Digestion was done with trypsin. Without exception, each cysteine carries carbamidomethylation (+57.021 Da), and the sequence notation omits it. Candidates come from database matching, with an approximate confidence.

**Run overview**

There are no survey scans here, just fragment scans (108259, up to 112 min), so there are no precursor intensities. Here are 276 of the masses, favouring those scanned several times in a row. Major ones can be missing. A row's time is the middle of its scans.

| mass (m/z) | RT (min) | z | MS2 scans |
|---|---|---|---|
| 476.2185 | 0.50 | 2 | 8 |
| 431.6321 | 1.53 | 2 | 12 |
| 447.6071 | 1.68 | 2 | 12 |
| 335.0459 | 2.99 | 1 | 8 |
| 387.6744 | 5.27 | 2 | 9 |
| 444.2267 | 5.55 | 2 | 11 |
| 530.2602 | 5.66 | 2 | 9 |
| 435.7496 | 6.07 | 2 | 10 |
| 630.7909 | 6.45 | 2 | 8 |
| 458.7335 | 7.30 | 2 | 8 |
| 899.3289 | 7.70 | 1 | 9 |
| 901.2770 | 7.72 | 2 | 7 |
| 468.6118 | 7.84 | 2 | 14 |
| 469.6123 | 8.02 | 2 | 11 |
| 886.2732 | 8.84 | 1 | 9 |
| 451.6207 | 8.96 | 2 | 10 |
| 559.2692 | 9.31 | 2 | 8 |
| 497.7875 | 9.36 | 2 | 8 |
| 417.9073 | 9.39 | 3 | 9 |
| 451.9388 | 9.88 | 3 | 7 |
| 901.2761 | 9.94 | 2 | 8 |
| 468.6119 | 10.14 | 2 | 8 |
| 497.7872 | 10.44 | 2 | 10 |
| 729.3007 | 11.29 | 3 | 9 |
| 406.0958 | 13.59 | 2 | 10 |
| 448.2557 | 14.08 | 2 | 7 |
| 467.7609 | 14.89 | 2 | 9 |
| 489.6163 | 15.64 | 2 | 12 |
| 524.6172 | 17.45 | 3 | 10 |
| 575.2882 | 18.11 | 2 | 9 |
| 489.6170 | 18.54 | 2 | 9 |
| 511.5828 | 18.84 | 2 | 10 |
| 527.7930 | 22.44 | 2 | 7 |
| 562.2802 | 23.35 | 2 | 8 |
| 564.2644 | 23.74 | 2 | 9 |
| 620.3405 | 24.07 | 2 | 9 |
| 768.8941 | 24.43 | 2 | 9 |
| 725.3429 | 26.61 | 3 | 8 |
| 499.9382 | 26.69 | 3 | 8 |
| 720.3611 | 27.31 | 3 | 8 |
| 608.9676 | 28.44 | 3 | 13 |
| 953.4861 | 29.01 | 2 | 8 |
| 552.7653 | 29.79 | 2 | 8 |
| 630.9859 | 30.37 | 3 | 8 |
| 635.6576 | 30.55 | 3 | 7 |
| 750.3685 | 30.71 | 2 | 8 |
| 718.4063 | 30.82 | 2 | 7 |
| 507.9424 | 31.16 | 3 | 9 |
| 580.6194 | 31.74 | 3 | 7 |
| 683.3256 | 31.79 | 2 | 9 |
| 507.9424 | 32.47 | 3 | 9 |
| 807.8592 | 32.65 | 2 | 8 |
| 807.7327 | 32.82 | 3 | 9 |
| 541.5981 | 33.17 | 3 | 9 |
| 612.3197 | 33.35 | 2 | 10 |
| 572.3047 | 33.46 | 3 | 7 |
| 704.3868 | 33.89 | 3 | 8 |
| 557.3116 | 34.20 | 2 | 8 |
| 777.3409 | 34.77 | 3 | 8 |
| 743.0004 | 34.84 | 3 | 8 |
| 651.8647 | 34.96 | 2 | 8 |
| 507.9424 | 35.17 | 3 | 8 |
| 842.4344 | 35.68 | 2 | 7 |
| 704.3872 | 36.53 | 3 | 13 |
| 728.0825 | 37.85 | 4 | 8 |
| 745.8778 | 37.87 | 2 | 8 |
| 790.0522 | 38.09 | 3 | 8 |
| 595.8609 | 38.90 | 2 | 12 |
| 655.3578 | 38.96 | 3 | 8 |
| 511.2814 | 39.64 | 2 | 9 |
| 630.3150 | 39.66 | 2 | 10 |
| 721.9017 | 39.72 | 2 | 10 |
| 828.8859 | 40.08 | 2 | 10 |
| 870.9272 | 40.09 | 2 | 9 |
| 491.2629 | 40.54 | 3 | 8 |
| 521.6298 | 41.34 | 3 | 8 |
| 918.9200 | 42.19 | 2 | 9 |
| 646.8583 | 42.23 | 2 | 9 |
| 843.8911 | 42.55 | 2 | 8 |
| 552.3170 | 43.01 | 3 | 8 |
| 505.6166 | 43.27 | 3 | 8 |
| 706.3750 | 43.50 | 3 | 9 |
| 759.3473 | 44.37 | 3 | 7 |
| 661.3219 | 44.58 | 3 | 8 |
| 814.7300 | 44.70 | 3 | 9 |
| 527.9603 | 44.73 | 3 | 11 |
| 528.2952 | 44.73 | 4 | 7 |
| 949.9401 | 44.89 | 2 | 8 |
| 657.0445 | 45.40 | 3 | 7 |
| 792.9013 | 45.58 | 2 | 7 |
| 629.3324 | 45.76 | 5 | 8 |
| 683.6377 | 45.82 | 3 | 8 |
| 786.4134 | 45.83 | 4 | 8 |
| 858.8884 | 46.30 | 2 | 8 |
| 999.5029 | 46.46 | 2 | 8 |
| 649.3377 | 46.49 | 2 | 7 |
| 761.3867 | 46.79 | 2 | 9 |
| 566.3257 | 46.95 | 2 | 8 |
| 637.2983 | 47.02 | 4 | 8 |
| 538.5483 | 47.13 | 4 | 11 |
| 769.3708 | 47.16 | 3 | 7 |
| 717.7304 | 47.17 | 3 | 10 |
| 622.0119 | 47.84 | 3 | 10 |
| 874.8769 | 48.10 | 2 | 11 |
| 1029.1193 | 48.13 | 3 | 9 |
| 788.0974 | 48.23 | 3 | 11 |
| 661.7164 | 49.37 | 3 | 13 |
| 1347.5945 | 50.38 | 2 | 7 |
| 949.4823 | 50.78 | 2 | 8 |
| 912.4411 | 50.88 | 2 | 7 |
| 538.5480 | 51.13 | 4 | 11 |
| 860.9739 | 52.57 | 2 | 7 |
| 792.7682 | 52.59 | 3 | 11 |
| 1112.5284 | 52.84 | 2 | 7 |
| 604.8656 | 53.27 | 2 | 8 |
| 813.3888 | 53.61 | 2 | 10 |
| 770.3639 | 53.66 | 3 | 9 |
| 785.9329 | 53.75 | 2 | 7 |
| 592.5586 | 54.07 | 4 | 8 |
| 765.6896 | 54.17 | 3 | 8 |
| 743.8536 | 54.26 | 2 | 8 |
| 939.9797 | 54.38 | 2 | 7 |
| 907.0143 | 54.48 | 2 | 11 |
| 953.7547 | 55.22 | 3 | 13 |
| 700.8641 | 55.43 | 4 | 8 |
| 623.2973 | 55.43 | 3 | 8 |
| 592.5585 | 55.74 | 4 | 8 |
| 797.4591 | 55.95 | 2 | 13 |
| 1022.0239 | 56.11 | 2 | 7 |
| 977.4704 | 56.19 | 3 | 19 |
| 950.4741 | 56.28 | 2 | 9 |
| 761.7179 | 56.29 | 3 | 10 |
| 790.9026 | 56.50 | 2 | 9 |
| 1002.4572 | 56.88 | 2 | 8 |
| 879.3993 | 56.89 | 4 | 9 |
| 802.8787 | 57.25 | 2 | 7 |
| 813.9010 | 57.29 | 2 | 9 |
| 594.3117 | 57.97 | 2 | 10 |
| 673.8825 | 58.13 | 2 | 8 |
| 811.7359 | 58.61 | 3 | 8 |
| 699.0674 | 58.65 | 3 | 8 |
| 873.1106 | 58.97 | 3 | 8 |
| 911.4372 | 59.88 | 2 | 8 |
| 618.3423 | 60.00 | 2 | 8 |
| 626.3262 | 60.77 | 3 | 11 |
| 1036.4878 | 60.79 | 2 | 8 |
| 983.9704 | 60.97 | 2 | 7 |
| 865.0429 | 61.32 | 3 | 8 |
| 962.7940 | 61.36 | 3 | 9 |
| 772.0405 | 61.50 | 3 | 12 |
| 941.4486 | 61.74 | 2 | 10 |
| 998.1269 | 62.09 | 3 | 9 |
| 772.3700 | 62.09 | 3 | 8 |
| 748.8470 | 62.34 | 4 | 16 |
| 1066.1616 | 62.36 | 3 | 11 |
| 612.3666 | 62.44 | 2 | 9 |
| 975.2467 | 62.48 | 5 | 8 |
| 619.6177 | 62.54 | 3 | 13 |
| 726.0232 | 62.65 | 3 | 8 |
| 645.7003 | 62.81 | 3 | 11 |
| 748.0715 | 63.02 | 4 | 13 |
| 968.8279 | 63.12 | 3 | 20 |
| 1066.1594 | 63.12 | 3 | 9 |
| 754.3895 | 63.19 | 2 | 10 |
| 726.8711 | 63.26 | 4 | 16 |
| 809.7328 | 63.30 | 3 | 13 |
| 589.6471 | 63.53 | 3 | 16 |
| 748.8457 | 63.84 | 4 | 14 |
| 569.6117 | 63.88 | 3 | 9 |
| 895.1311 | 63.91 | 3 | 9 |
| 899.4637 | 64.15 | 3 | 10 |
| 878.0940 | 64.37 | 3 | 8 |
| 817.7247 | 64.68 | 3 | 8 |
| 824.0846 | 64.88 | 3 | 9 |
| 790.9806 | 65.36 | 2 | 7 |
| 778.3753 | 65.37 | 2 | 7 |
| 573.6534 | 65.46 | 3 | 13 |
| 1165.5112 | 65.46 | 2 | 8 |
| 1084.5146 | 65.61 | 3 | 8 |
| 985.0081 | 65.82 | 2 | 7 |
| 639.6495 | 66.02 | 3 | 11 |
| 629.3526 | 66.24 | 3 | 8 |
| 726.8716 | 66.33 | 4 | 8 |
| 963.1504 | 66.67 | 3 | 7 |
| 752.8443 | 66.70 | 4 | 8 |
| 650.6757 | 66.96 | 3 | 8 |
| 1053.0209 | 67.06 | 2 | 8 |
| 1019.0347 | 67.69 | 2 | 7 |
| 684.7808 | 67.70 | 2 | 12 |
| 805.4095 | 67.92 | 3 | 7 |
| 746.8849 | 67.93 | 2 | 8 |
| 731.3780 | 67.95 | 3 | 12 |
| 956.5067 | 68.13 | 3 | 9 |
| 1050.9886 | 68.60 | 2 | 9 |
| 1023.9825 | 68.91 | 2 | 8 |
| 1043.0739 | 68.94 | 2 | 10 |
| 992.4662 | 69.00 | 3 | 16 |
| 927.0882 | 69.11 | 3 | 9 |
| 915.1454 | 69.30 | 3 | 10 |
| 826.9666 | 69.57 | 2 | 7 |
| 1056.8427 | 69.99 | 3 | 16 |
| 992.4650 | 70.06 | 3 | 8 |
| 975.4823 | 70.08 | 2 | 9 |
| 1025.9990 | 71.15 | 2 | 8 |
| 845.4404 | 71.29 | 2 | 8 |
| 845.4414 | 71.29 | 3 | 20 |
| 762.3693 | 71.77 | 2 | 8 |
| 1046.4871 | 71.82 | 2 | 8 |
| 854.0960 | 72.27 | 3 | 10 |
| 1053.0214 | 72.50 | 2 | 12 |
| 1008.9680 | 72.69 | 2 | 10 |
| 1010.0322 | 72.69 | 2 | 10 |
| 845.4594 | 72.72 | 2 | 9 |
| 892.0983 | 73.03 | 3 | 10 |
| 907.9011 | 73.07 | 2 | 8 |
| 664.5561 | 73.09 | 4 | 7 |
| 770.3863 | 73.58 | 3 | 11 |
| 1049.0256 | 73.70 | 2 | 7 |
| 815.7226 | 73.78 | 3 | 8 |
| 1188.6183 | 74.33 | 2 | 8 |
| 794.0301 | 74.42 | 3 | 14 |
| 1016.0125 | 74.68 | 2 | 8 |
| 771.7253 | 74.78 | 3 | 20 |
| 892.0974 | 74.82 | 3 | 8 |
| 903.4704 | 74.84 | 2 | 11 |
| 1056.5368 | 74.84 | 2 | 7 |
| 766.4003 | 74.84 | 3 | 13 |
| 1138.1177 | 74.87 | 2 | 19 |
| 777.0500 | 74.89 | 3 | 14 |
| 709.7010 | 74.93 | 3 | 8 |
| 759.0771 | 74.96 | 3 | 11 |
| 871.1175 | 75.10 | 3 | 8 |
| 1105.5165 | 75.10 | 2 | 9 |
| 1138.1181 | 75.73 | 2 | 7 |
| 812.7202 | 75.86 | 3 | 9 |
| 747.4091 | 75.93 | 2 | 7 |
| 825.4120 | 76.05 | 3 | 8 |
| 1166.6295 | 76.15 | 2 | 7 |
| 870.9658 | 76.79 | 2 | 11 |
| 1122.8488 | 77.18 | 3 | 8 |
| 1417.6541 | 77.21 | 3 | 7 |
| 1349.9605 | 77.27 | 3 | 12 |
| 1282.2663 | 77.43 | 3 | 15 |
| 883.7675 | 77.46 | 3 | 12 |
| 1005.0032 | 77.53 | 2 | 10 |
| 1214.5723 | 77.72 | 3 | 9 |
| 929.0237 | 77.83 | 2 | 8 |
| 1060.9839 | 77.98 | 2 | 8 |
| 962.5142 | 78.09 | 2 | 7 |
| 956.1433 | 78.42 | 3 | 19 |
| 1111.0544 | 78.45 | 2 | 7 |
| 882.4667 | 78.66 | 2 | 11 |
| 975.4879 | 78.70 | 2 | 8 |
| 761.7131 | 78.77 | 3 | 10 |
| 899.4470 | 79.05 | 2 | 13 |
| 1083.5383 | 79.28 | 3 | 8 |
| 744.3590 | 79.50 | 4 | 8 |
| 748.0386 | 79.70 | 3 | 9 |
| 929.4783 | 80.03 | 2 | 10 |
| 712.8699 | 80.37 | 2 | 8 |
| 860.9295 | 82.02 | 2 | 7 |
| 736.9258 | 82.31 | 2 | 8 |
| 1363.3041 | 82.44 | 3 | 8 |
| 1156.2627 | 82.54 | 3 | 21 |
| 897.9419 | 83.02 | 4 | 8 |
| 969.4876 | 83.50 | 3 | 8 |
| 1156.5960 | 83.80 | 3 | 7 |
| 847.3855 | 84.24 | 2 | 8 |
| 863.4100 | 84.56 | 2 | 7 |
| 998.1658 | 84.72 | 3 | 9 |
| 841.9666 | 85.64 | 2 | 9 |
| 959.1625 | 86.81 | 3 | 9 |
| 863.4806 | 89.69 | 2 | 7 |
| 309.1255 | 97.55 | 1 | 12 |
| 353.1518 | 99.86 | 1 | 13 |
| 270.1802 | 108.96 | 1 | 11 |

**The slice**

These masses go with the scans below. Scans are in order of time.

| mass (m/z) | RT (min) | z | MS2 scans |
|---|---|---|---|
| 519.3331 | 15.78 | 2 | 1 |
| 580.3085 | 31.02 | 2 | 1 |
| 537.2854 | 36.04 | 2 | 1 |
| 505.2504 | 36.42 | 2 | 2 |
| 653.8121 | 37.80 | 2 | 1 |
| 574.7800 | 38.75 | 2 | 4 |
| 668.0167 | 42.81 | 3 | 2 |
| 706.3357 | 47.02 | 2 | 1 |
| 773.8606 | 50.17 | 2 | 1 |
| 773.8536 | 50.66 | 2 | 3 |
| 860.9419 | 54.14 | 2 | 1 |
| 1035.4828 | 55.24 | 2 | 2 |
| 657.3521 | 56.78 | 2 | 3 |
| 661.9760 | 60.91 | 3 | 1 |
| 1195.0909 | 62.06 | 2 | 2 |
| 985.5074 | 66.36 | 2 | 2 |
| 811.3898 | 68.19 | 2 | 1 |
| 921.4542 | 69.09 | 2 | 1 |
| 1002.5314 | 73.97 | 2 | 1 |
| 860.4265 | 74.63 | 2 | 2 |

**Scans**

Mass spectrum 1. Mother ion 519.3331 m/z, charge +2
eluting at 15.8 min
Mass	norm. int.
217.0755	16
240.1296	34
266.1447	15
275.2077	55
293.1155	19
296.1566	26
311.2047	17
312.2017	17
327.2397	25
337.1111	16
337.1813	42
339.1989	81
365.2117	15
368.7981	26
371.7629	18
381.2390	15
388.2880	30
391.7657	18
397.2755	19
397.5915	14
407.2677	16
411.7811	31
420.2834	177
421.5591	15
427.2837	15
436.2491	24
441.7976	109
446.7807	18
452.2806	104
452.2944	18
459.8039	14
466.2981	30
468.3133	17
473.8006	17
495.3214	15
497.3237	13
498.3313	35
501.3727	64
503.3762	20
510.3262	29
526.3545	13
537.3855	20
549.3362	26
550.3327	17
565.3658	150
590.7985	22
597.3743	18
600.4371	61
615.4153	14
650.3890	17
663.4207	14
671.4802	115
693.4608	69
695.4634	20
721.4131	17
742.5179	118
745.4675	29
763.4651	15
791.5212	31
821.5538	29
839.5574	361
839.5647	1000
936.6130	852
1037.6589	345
Top hit: TPPAAVLLKK
Match probability: 70%
Alternative assignments: TPPAAVLIKK (confidence 30%)
Annotated peaks, taking the likeliest candidate: y(8) = 839.5647, y(9) = 936.6130, precursor = 1037.6589, y(8)++ = 420.2834, int(PAAVLL) = 565.3658, y(7) = 742.5179, y(6) = 671.4802, int(PAAVL) = 452.2806, int(PAAV) = 339.1989, y(4) = 501.3727, y(5) = 600.4371, y(2) = 275.2077, y(8)-NH3++ = 411.7811, y(3) = 388.2880, precursor-H2O++ = 510.3262, b(8)-H2O = 745.4675, b(3) = 296.1566, int(PPAAVL) = 549.3362, int(PPAAV) = 436.2491, int(AVLL) = 397.2755, y(7)++ = 371.7629, b(7) = 650.3890, b(8) = 763.4651

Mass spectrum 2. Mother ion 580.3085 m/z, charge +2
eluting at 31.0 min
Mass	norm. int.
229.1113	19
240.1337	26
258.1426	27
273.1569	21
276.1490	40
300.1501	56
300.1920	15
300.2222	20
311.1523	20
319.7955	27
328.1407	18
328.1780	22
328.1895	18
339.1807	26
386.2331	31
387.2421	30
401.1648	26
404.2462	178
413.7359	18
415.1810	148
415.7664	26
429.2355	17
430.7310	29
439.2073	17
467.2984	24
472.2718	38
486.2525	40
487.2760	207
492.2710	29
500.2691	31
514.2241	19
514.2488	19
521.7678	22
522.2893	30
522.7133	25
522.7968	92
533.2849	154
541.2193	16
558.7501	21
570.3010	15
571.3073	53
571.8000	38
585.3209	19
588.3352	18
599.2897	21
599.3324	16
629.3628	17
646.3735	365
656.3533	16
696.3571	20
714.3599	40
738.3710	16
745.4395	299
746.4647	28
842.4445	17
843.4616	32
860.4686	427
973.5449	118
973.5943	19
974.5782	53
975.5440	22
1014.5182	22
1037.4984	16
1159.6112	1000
Top hit: DALDVLEKEK
Match probability: 99%
Alternative assignments: none in contention
Annotated peaks: precursor = 1159.6112, y(7) = 860.4686, y(5) = 646.3735, y(6) = 745.4395, y(8)++ = 487.2760, y(3) = 404.2462, y(4) = 533.2849, b(4) = 415.1810, y(8) = 973.5449, y(9)++ = 522.7968, b(3) = 300.1501, precursor-H2O++ = 571.3073, y(2) = 276.1490, a(5) = 486.2525, precursor-NH3++ = 571.8000, y(3)-H2O = 386.2331, int(LEKE) = 500.2691, y(7)++ = 430.7310, y(2)-H2O = 258.1426, b(5) = 514.2488, y(7)-H2O = 842.4445, b(7)-H2O = 738.3710

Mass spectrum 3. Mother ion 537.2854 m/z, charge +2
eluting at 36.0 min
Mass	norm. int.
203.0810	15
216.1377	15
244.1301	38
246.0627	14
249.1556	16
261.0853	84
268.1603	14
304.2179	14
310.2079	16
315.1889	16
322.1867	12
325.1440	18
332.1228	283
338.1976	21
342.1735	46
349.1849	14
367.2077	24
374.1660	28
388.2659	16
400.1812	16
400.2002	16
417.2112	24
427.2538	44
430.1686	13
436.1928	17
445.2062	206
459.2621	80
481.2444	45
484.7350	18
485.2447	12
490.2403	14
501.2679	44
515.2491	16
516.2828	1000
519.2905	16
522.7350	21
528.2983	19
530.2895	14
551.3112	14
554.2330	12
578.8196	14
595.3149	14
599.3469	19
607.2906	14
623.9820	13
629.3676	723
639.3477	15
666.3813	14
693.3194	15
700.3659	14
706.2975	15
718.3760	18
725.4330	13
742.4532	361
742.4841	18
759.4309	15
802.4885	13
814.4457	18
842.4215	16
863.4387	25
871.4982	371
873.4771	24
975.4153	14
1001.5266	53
Top hit: AMELIGGNIR
Match probability: 99%
Alternative assignments: none in contention
Annotated peaks: y(5) = 516.2828, y(6) = 629.3676, y(8) = 871.4982, y(7) = 742.4532, b(3) = 332.1228, b(4) = 445.2062, int(ME) = 261.0853, y(4) = 459.2621, int(IGGN) = 342.1735, a(4) = 417.2112, y(6)++ = 315.1889, b(2) = 203.0810, y(7)-NH3 = 725.4330

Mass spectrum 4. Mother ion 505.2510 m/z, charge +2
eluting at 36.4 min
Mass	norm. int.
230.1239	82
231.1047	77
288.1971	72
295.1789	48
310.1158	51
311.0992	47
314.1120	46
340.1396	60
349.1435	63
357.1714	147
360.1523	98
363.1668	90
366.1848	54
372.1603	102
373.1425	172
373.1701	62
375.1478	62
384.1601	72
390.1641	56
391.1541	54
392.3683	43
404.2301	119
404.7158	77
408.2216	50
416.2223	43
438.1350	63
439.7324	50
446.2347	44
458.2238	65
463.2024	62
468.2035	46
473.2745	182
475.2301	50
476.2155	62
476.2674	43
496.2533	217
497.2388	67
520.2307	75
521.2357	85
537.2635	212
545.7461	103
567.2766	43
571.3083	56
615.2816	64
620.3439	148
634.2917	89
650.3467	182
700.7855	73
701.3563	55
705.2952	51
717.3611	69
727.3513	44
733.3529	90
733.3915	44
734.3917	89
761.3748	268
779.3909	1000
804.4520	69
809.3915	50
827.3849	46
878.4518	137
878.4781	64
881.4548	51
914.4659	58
Top hit: MVELDQFK
Match probability: 65%
Alternative assignments: anything else (confidence 35%)
Annotated peaks: y(6) = 779.3909, y(6)-H2O = 761.3748, precursor-H2O++ = 496.2533, y(4) = 537.2635, y(5) = 650.3467, y(7) = 878.4518, y(3)-H2O = 404.2301, b(3) = 360.1523, y(4)-NH3 = 520.2307, y(7)++ = 439.7324

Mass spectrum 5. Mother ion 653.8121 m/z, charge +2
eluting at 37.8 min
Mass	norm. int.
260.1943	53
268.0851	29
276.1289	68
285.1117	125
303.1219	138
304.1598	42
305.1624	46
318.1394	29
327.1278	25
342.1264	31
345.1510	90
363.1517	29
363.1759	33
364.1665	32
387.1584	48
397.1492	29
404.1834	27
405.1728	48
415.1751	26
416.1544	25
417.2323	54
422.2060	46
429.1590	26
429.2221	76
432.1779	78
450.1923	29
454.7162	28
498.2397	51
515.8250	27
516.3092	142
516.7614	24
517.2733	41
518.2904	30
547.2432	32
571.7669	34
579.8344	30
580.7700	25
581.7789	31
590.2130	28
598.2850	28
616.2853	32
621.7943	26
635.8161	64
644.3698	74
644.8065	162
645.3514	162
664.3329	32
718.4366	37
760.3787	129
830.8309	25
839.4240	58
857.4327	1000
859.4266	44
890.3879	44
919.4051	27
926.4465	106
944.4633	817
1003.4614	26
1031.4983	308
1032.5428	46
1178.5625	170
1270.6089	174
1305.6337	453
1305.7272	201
Top hit: GAFSSPDEVLER
Match probability: 99%
Alternative assignments: none in contention
Annotated peaks: y(7) = 857.4327, y(8) = 944.4633, y(9) = 1031.4983, y(10) = 1178.5625, precursor-H2O++ = 644.8065, y(5) = 645.3514, y(4) = 516.3092, y(6) = 760.3787, y(8)-H2O = 926.4465, b(4)-H2O = 345.1510, b(5)-H2O = 432.1779, y(7)++ = 429.2221, b(3) = 276.1289, y(7)-H2O = 839.4240, b(9) = 890.3879, y(2) = 304.1598, b(6) = 547.2432, y(11)-H2O++ = 616.2853, int(PDE) = 342.1264, b(5) = 450.1923, int(SPDE) = 429.1590, b(10) = 1003.4614, y(10)-H2O++ = 580.7700

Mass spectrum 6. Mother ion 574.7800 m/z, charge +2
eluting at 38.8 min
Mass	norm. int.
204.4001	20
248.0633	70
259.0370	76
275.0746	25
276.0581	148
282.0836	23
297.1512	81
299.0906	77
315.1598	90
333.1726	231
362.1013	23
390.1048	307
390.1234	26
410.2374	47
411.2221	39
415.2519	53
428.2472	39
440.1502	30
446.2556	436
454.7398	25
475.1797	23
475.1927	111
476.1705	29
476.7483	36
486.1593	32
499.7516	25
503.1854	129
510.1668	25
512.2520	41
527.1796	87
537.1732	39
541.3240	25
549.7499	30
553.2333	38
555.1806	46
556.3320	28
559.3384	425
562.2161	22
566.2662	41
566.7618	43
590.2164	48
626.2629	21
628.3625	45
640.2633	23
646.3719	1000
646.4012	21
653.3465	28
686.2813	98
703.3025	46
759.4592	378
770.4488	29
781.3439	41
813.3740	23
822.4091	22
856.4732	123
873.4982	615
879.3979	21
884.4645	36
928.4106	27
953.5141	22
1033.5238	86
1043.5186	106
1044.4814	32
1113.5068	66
Top hit: DCNLSLLEGK
Match probability: 99%
Alternative assignments: none in contention
Annotated peaks: y(6) = 646.3719, y(8) = 873.4982, y(4) = 446.2556, y(5) = 559.3384, y(7) = 759.4592, b(3) = 390.1048, y(3) = 333.1726, b(2) = 276.0581, b(4) = 503.1854, y(8)-NH3 = 856.4732, a(4) = 475.1927, b(6)-NH3 = 686.2813, y(3)-H2O = 315.1598, y(9) = 1033.5238, a(2) = 248.0633, b(5) = 590.2164, b(6) = 703.3025, y(6)-H2O = 628.3625, precursor-NH3++ = 566.2662, y(4)-H2O = 428.2472, b(4)-NH3 = 486.1593, b(8)-NH3 = 928.4106, y(5)-H2O = 541.3240

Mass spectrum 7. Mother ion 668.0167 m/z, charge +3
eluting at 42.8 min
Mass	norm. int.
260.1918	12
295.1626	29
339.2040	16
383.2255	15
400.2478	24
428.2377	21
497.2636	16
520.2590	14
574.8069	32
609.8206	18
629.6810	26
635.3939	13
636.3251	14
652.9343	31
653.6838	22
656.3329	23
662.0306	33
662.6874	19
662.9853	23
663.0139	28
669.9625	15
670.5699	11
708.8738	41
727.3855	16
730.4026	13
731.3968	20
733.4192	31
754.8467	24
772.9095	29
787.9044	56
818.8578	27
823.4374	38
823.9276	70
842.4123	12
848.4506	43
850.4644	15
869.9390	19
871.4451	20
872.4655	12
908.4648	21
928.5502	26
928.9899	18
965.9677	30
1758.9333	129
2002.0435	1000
Top hit: DKLADLQANGKDPFQITK
Match probability: 90%
Alternative assignments: none in contention
Annotated peaks: y(16) = 1758.9333, y(14)++ = 787.9044, y(7) = 848.4506, y(15)++ = 823.4374, precursor-H2O+++ = 662.0306, y(6) = 733.4192, y(17)+++ = 629.6810, b(8)++ = 428.2377, y(16)-NH3++ = 871.4451, y(11)++ = 609.8206, b(3)-H2O = 339.2040, y(13)++ = 730.4026

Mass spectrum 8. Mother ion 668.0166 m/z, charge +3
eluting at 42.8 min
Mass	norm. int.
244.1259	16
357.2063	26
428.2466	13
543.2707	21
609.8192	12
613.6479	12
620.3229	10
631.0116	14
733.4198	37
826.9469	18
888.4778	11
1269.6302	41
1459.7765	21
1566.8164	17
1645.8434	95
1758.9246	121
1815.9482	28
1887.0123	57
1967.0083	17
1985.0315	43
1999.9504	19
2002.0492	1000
The same precursor as scan 7 and at about the same time. Recurring here: scan 7's y(6), y(11)++ and y(16).
Top hit: DKLADLQANGKDPFQITK
Match probability: 90%
Alternative assignments: none in contention
Annotated peaks: precursor = 2002.0492, y(16) = 1758.9246, y(15) = 1645.8434, y(17) = 1887.0123, b(12) = 1269.6302, y(6) = 733.4198, b(3) = 357.2063, b(5) = 543.2707, y(13) = 1459.7765, b(2) = 244.1259, b(4) = 428.2466, y(11)++ = 609.8192

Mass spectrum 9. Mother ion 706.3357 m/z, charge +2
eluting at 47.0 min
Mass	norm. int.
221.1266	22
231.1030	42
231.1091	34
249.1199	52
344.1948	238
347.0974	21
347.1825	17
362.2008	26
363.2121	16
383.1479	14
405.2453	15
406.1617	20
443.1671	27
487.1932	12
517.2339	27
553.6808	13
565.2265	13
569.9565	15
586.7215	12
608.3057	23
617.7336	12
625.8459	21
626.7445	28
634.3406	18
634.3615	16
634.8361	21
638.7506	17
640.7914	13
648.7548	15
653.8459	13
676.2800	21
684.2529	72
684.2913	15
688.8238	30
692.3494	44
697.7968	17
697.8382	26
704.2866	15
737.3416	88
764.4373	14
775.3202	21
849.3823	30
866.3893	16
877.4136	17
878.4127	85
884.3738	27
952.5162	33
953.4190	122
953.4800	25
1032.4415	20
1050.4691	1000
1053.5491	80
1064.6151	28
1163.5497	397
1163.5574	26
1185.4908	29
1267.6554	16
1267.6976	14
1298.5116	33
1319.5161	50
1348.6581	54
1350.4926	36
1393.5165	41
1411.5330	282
Top hit: FTLPSEENFAEK
Match probability: 99%
Alternative assignments: none in contention
Annotated peaks: y(9) = 1050.4691, b(3)-H2O = 344.1948, y(8) = 953.4190, y(6) = 737.3416, b(2) = 249.1199, b(2)-H2O = 231.1091, y(9)-NH3++ = 517.2339, y(10) = 1163.5574, b(3) = 362.2008, precursor-NH3++ = 697.8382, y(5) = 608.3057, a(2) = 221.1266, y(7) = 866.3893, int(PSEENF) = 704.2866

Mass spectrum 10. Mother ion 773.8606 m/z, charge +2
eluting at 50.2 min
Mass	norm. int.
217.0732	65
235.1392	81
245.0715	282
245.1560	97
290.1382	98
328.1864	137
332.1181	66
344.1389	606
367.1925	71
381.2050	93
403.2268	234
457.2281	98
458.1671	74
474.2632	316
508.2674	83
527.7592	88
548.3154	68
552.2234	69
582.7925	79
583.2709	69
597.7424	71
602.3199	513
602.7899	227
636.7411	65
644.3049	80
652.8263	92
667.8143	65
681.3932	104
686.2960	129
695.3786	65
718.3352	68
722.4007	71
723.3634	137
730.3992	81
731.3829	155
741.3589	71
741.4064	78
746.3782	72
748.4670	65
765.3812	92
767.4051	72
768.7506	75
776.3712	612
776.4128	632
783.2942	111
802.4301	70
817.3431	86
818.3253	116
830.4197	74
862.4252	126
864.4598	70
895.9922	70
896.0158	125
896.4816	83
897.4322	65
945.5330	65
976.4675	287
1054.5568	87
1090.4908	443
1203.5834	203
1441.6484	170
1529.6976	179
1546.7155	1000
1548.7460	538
Top hit: DEVIDNMQQALDR
Match probability: 99%
Alternative assignments: none in contention
Annotated peaks: precursor = 1546.7155, b(3) = 344.1389, y(5) = 602.3199, y(9) = 1090.4908, y(4) = 474.2632, y(3) = 403.2268, y(10) = 1203.5834, int(VID) = 328.1864, b(6) = 686.2960, b(4) = 457.2281, b(7) = 817.3431

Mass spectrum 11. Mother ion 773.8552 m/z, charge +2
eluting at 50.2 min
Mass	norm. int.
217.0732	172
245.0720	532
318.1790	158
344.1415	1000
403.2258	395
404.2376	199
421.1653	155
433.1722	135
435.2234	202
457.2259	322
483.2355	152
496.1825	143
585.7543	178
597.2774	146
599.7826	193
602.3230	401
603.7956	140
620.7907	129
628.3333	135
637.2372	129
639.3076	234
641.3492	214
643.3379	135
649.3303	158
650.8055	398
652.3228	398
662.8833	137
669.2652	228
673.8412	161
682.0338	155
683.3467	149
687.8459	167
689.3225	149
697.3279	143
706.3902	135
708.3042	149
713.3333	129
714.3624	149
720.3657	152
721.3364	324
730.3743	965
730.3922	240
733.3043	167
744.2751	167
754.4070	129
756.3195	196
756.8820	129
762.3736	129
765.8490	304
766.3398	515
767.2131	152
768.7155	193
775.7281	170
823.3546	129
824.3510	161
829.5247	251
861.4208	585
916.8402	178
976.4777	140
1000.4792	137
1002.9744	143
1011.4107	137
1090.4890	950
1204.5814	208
The same precursor as scan 10 and at about the same time. The peaks in common include that scan's b(3), b(4), y(3), y(5) and y(9).
Top hit: DEVIDNMQQALDR
Match probability: 99%
Alternative assignments: none in contention
Annotated peaks: b(3) = 344.1415, y(9) = 1090.4890, y(7) = 861.4208, b(2) = 245.0720, y(5) = 602.3230, y(3) = 403.2258, b(4) = 457.2259, y(6) = 730.3922, b(6)-NH3 = 669.2652

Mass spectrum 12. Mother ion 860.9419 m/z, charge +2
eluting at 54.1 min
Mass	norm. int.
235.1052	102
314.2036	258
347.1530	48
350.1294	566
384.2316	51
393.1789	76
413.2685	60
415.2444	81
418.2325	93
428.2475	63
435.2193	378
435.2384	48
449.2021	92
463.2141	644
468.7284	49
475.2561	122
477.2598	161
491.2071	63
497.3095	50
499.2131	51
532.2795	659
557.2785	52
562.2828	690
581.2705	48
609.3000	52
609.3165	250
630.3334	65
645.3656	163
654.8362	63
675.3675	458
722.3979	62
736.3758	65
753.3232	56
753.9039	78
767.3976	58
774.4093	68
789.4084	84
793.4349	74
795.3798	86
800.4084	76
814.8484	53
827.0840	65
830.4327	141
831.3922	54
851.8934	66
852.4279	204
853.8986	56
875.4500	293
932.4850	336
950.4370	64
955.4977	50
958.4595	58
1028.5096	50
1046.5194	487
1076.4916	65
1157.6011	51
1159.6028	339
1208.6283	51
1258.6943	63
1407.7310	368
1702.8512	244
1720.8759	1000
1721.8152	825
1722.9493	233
Top hit: AYDIVLNGTELGGGSVR
Match probability: 99%
Alternative assignments: none in contention
Annotated peaks: precursor = 1720.8759, b(5) = 562.2828, y(6) = 532.2795, b(4) = 463.2141, b(3) = 350.1294, y(11) = 1046.5194, b(6) = 675.3675, a(4) = 435.2193, y(12) = 1159.6028, y(10) = 932.4850, y(9) = 875.4500, precursor-NH3++ = 852.4279, y(7) = 645.3656, y(5) = 475.2561, b(2) = 235.1052, y(4) = 418.2325, b(7) = 789.4084, y(8) = 774.4093, y(13) = 1258.6943, y(11)-H2O = 1028.5096

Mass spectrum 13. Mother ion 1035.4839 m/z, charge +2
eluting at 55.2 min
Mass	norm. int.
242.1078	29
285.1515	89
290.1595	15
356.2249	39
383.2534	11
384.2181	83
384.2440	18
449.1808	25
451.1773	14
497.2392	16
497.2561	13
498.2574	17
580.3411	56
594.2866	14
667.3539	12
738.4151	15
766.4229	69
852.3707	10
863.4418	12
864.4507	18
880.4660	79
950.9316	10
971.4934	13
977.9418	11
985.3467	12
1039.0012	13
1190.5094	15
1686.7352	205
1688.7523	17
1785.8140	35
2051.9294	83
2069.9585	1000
Top hit: AVNVPVWNPENCIQCNR
Match probability: 85%
Alternative assignments: anything else (confidence 15%)
Annotated peaks: precursor = 2069.9585, y(13) = 1686.7352, b(3) = 285.1515, b(4) = 384.2181, b(8) = 880.4660, b(7) = 766.4229, b(6) = 580.3411, a(4) = 356.2249, y(14) = 1785.8140, y(9) = 1190.5094, b(8)-NH3 = 863.4418

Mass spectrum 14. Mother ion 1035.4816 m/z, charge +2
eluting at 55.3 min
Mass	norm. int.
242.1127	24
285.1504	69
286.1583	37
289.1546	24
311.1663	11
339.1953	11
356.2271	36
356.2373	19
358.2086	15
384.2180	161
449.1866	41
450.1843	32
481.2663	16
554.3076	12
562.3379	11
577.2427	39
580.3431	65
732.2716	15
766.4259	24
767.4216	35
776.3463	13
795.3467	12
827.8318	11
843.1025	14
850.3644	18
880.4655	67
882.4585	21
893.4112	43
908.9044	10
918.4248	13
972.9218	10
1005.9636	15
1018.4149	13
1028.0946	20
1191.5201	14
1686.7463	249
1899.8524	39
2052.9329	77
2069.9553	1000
The same precursor as scan 13 and at about the same time. Shared peaks include that scan's b(3), b(4), b(6), b(7), b(8) and y(13).
Top hit: AVNVPVWNPENCIQCNR
Match probability: 99%
Alternative assignments: none in contention
Annotated peaks: precursor = 2069.9553, y(13) = 1686.7463, b(4) = 384.2180, b(3) = 285.1504, b(8) = 880.4655, b(6) = 580.3431, y(14)++ = 893.4112, y(3) = 449.1866, y(4) = 577.2427, y(15) = 1899.8524, a(4) = 356.2271, b(7) = 766.4259, y(6) = 850.3644, y(12)++ = 795.3467, b(6)-H2O = 562.3379

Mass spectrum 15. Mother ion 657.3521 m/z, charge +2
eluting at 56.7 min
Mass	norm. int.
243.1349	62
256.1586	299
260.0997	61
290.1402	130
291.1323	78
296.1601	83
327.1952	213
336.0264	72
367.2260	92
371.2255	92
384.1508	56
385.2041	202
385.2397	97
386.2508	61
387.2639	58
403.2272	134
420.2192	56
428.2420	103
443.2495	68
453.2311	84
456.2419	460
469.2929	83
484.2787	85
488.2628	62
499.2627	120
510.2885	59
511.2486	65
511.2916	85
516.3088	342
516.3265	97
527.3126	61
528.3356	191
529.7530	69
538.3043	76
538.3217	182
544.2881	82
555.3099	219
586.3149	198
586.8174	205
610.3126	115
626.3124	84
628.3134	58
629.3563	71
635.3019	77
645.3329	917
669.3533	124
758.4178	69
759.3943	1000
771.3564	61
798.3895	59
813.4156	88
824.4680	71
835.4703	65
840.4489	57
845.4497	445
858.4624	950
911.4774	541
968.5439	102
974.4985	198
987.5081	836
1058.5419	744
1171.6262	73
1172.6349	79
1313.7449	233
Top hit: AALAEVNELLDR
Match probability: 99%
Alternative assignments: none in contention
Annotated peaks: y(6) = 759.3943, y(7) = 858.4624, y(8) = 987.5081, y(9) = 1058.5419, b(9) = 911.4774, b(5) = 456.2419, y(4) = 516.3088, b(6) = 555.3099, y(10)++ isotope = 586.8174, int(ALAE) = 385.2041, y(10)++ = 586.3149, y(3) = 403.2272, y(2) = 290.1402, b(7) = 669.3533, y(10) isotope = 1172.6349, y(10) = 1171.6262, a(6) = 527.3126, b(8) = 798.3895, y(7)-H2O = 840.4489

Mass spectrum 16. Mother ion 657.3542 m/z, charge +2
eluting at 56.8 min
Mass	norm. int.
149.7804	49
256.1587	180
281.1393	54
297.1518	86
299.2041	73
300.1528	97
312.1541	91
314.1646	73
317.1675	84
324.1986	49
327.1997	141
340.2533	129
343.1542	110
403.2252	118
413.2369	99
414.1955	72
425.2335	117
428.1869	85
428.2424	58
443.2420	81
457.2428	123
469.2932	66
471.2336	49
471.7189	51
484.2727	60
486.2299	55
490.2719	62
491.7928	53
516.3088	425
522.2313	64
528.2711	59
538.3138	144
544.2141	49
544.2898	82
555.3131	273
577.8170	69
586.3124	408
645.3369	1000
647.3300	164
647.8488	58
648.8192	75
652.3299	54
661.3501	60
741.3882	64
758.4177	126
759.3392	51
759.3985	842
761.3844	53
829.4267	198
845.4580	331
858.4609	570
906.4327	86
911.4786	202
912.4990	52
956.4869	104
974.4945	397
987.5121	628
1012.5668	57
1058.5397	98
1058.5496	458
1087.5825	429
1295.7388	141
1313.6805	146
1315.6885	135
The same precursor as scan 15 and at about the same time. Recurring here: that scan's b(9), y(3), y(4), y(6), y(7), y(8), y(9) and y(10)++.
Top hit: AALAEVNELLDR
Match probability: 99%
Alternative assignments: none in contention
Annotated peaks: y(6) = 759.3985, y(8) = 987.5121, y(7) = 858.4609, y(9) = 1058.5496, y(4) = 516.3088, y(10)++ = 586.3124, b(6) = 555.3131, b(9) = 911.4786, b(4) = 327.1997, y(3) = 403.2252, int(LAEV) = 413.2369, int(AEV) = 300.1528, a(4) = 299.2041, int(AEVN) = 414.1955, y(10)-NH3++ = 577.8170, y(6)-H2O = 741.3882, b(7)-NH3 = 652.3299

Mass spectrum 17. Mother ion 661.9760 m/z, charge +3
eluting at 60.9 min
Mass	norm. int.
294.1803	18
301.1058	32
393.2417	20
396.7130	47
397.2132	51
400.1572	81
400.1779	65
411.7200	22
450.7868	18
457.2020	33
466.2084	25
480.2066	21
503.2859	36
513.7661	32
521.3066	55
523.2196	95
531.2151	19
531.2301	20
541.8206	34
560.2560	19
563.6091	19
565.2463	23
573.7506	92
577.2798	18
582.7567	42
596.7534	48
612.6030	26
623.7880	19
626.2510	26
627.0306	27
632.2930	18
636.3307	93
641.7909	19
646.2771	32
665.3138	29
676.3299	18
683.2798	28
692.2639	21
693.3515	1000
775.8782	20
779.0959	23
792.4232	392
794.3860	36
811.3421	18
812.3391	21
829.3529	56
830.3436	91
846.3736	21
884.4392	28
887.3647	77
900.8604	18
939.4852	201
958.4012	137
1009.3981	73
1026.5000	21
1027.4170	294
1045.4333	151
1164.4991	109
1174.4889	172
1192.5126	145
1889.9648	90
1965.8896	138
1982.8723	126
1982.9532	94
Top hit: FDHPEGFGASFVGDQVFK
Match probability: 99%
Alternative assignments: none in contention
Annotated peaks: y(6) = 693.3515, y(7) = 792.4232, b(10)-H2O = 1027.4170, y(8) = 939.4852, b(11)-H2O = 1174.4889, b(10) = 1045.4333, b(11) = 1192.5126, b(9) = 958.4012, a(11) = 1164.4991, b(10)++ = 523.2196, y(5) = 636.3307, b(7) = 830.3436, b(3) = 400.1572, b(8) = 887.3647, int(VGDQ) = 400.1779, y(4) = 521.3066, b(11)++ = 596.7534, y(7)++ = 396.7130, y(9)++ = 513.7661, b(6) = 683.2798, b(5) = 626.2510, b(7)-H2O = 812.3391, y(6)-NH3 = 676.3299, y(2) = 294.1803

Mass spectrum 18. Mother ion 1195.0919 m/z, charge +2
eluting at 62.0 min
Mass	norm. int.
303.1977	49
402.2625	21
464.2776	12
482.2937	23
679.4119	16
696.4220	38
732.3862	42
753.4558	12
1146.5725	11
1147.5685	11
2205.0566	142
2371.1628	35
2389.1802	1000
Top hit: LAPSLTLGCGSWGGNSVSENVGVK
Match probability: 90%
Alternative assignments: none in contention
Annotated peaks: precursor = 2389.1802, y(22) = 2205.0566, y(3) = 303.1977, y(7) = 732.3862, b(7) = 696.4220, b(5) = 482.2937, b(8) = 753.4558, b(5)-H2O = 464.2776, y(12) isotope = 1147.5685, y(12) = 1146.5725

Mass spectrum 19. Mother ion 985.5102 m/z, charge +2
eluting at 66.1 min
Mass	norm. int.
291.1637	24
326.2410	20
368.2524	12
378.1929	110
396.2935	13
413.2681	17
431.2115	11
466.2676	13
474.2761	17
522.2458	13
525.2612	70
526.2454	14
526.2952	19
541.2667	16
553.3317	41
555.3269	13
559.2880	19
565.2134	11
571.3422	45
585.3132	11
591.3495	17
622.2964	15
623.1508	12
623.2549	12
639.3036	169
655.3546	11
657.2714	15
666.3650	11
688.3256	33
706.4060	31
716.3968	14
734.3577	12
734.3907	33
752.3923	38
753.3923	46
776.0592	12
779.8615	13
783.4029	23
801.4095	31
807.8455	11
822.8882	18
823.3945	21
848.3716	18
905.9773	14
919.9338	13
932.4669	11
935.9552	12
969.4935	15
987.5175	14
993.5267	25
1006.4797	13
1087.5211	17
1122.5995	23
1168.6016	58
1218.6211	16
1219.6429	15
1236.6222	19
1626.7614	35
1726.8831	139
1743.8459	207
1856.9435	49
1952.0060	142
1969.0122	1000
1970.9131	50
Top hit: LLVSGTYDQQILNFSSGK
Match probability: 99%
Alternative assignments: none in contention
Annotated peaks: y(16) = 1743.8459, y(6) = 639.3036, y(4) = 378.1929, y(5) = 525.2612, y(17) = 1856.9435, b(6) = 571.3422, b(6)-H2O = 553.3317, y(7) = 752.3923, y(15)-H2O = 1626.7614, y(7)-H2O = 734.3907, y(9) = 993.5267, y(3) = 291.1637, y(15)++ isotope = 823.3945, b(3) = 326.2410, y(11) = 1236.6222, y(15)++ = 822.8882, b(10)-H2O = 1087.5211, b(4) = 413.2681, b(11) = 1218.6211, b(7)-H2O = 716.3968

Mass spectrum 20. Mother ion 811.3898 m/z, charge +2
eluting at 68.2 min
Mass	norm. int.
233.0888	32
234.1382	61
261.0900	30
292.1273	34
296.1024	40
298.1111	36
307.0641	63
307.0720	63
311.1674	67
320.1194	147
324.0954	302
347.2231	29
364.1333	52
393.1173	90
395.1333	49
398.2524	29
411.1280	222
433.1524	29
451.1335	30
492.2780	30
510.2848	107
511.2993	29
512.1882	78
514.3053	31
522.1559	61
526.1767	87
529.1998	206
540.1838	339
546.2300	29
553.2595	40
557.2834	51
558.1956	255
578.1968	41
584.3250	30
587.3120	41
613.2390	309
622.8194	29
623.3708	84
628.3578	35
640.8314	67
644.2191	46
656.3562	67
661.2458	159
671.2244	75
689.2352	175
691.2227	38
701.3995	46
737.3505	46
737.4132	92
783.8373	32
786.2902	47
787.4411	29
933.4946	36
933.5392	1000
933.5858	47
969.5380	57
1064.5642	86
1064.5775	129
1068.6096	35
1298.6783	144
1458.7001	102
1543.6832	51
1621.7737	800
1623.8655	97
Top hit: YCSFMPVNIYLSK
Match probability: 99%
Alternative assignments: none in contention
Annotated peaks: y(8) = 933.5392, b(4)-H2O = 540.1838, b(2) = 324.0954, b(4) = 558.1956, b(3) = 411.1280, b(5) = 689.2352, a(5) = 661.2458, y(11) = 1298.6783, y(9) = 1064.5775, y(4) = 510.2848, y(12) = 1458.7001, y(6) = 737.4132, b(3)-H2O = 393.1173, int(CSFM) = 526.1767, y(5) = 623.3708, b(5)-H2O = 671.2244, y(11)-H2O++ = 640.8314, int(PVN) = 311.1674, y(2) = 234.1382, int(CSF) = 395.1333, b(6) = 786.2902, int(PVNIY) = 587.3120, a(2) = 296.1024, y(4)-H2O = 492.2780, y(3) = 347.2231

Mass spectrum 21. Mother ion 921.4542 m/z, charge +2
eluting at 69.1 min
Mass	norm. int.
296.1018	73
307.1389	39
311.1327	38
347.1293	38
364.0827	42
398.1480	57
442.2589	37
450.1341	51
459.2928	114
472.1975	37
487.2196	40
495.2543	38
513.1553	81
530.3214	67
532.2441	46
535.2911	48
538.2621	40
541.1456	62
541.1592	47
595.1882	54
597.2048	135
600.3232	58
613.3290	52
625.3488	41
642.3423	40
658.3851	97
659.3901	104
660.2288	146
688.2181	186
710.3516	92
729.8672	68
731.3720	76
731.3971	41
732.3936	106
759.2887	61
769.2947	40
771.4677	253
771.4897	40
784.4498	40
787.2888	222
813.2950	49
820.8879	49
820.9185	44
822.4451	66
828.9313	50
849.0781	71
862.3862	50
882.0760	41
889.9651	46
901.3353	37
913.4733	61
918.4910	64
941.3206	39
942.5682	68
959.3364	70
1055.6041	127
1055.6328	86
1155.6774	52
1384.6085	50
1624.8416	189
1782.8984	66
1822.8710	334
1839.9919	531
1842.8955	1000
Top hit: GCYCFVNGLLQAQLAK
Match probability: 99%
Alternative assignments: none in contention
Annotated peaks: y(7) = 771.4677, b(6) = 787.2888, y(14) = 1624.8416, b(5) = 688.2181, a(5) = 660.2288, y(4) = 459.2928, y(6) = 658.3851, y(10) = 1055.6328, a(4) = 513.1553, y(5) = 530.3214, a(6) = 759.2887, b(4) = 541.1592, y(13)++ = 731.3971, b(6)-H2O = 769.2947, b(8)-NH3 = 941.3206, y(4)-NH3 = 442.2589, b(7) = 901.3353

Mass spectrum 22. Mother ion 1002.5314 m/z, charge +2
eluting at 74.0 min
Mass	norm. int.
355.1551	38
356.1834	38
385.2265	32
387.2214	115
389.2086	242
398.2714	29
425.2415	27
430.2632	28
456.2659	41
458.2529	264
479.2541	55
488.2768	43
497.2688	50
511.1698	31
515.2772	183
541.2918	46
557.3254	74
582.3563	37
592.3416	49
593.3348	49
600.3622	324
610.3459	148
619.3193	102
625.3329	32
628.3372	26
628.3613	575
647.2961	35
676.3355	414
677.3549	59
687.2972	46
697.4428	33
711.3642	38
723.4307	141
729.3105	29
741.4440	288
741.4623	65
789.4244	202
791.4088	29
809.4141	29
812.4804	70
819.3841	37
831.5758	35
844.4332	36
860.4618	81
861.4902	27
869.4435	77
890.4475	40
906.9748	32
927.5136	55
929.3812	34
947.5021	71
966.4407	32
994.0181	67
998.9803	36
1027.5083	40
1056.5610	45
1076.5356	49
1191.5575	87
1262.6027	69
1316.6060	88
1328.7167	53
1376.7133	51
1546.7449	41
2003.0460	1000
Top hit: ATTLAGIIADESAIGMVNQK selected as M+1
Match probability: 99%
Alternative assignments: none in contention
Annotated peaks: precursor = 2003.0460, b(7) = 628.3613, y(6) = 676.3355, b(8) = 741.4440, b(5) = 458.2529, y(3) = 389.2086, y(7) = 789.4244, b(6) = 515.2772, b(7)-H2O = 610.3459, b(8)-H2O = 723.4307, b(4) = 387.2214, y(5) = 619.3193, y(11) = 1191.5575, y(8) = 860.4618, y(9) = 947.5021, b(9) = 812.4804, y(12) = 1262.6027, b(10) = 927.5136, b(6)-H2O = 497.2688, y(10) = 1076.5356, b(11) = 1056.5610, y(4) = 488.2768, y(18)-H2O++ = 906.9748, a(5) = 430.2632

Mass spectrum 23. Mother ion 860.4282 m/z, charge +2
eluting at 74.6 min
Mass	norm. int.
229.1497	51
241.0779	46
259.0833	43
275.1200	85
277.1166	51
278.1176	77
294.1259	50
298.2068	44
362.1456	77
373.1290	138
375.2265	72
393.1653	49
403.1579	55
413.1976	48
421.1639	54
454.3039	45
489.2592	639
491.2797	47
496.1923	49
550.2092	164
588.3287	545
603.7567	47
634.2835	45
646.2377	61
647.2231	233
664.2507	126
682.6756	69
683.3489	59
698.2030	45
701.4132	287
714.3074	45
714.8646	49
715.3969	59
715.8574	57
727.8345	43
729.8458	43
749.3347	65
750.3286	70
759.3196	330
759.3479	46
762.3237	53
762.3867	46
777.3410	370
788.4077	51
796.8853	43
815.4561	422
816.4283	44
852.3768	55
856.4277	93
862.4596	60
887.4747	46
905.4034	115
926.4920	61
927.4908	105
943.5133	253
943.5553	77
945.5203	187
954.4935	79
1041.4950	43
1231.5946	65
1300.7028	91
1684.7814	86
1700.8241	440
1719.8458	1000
Top hit: GSFEENIQNLVNEVK
Match probability: 99%
Alternative assignments: none in contention
Annotated peaks: precursor = 1719.8458, y(4) = 489.2592, y(5) = 588.3287, y(7) = 815.4561, b(7) = 777.3410, b(7)-H2O = 759.3196, y(6) = 701.4132, y(8) = 943.5133, b(6)-NH3 = 647.2231, b(5) = 550.2092, b(6) = 664.2507, b(8) = 905.4034, y(3) = 375.2265, b(11) = 1231.5946, b(6)-H2O = 646.2377, y(8)-NH3 = 926.4920, b(4)-H2O = 403.1579, b(4) = 421.1639, y(2)-NH3 = 229.1497, int(FE) = 277.1166, y(13)++ = 788.4077, y(12)++ = 714.8646

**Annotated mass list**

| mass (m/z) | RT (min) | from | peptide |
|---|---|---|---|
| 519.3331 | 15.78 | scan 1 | TPPAAVLLKK (I or L uncertain) |
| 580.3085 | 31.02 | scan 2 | DALDVLEKEK |
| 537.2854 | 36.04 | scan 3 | AMELIGGNIR |
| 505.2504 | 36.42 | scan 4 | MVELDQFK (uncertain) |
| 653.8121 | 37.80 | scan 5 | GAFSSPDEVLER |
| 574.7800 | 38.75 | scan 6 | DCNLSLLEGK |
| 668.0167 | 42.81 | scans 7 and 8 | DKLADLQANGKDPFQITK |
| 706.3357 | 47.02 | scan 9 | FTLPSEENFAEK |
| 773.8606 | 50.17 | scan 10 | DEVIDNMQQALDR |
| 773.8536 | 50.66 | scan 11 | DEVIDNMQQALDR |
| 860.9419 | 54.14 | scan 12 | AYDIVLNGTELGGGSVR |
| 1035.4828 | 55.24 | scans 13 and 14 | AVNVPVWNPENCIQCNR |
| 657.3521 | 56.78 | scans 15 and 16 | AALAEVNELLDR |
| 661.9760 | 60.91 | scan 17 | FDHPEGFGASFVGDQVFK |
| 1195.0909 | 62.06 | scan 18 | LAPSLTLGCGSWGGNSVSENVGVK |
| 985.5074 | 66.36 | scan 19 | LLVSGTYDQQILNFSSGK |
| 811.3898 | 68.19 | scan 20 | YCSFMPVNIYLSK |
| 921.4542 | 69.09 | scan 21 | GCYCFVNGLLQAQLAK |
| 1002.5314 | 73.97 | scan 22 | ATTLAGIIADESAIGMVNQK selected as M+1 |
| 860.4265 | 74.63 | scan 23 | GSFEENIQNLVNEVK |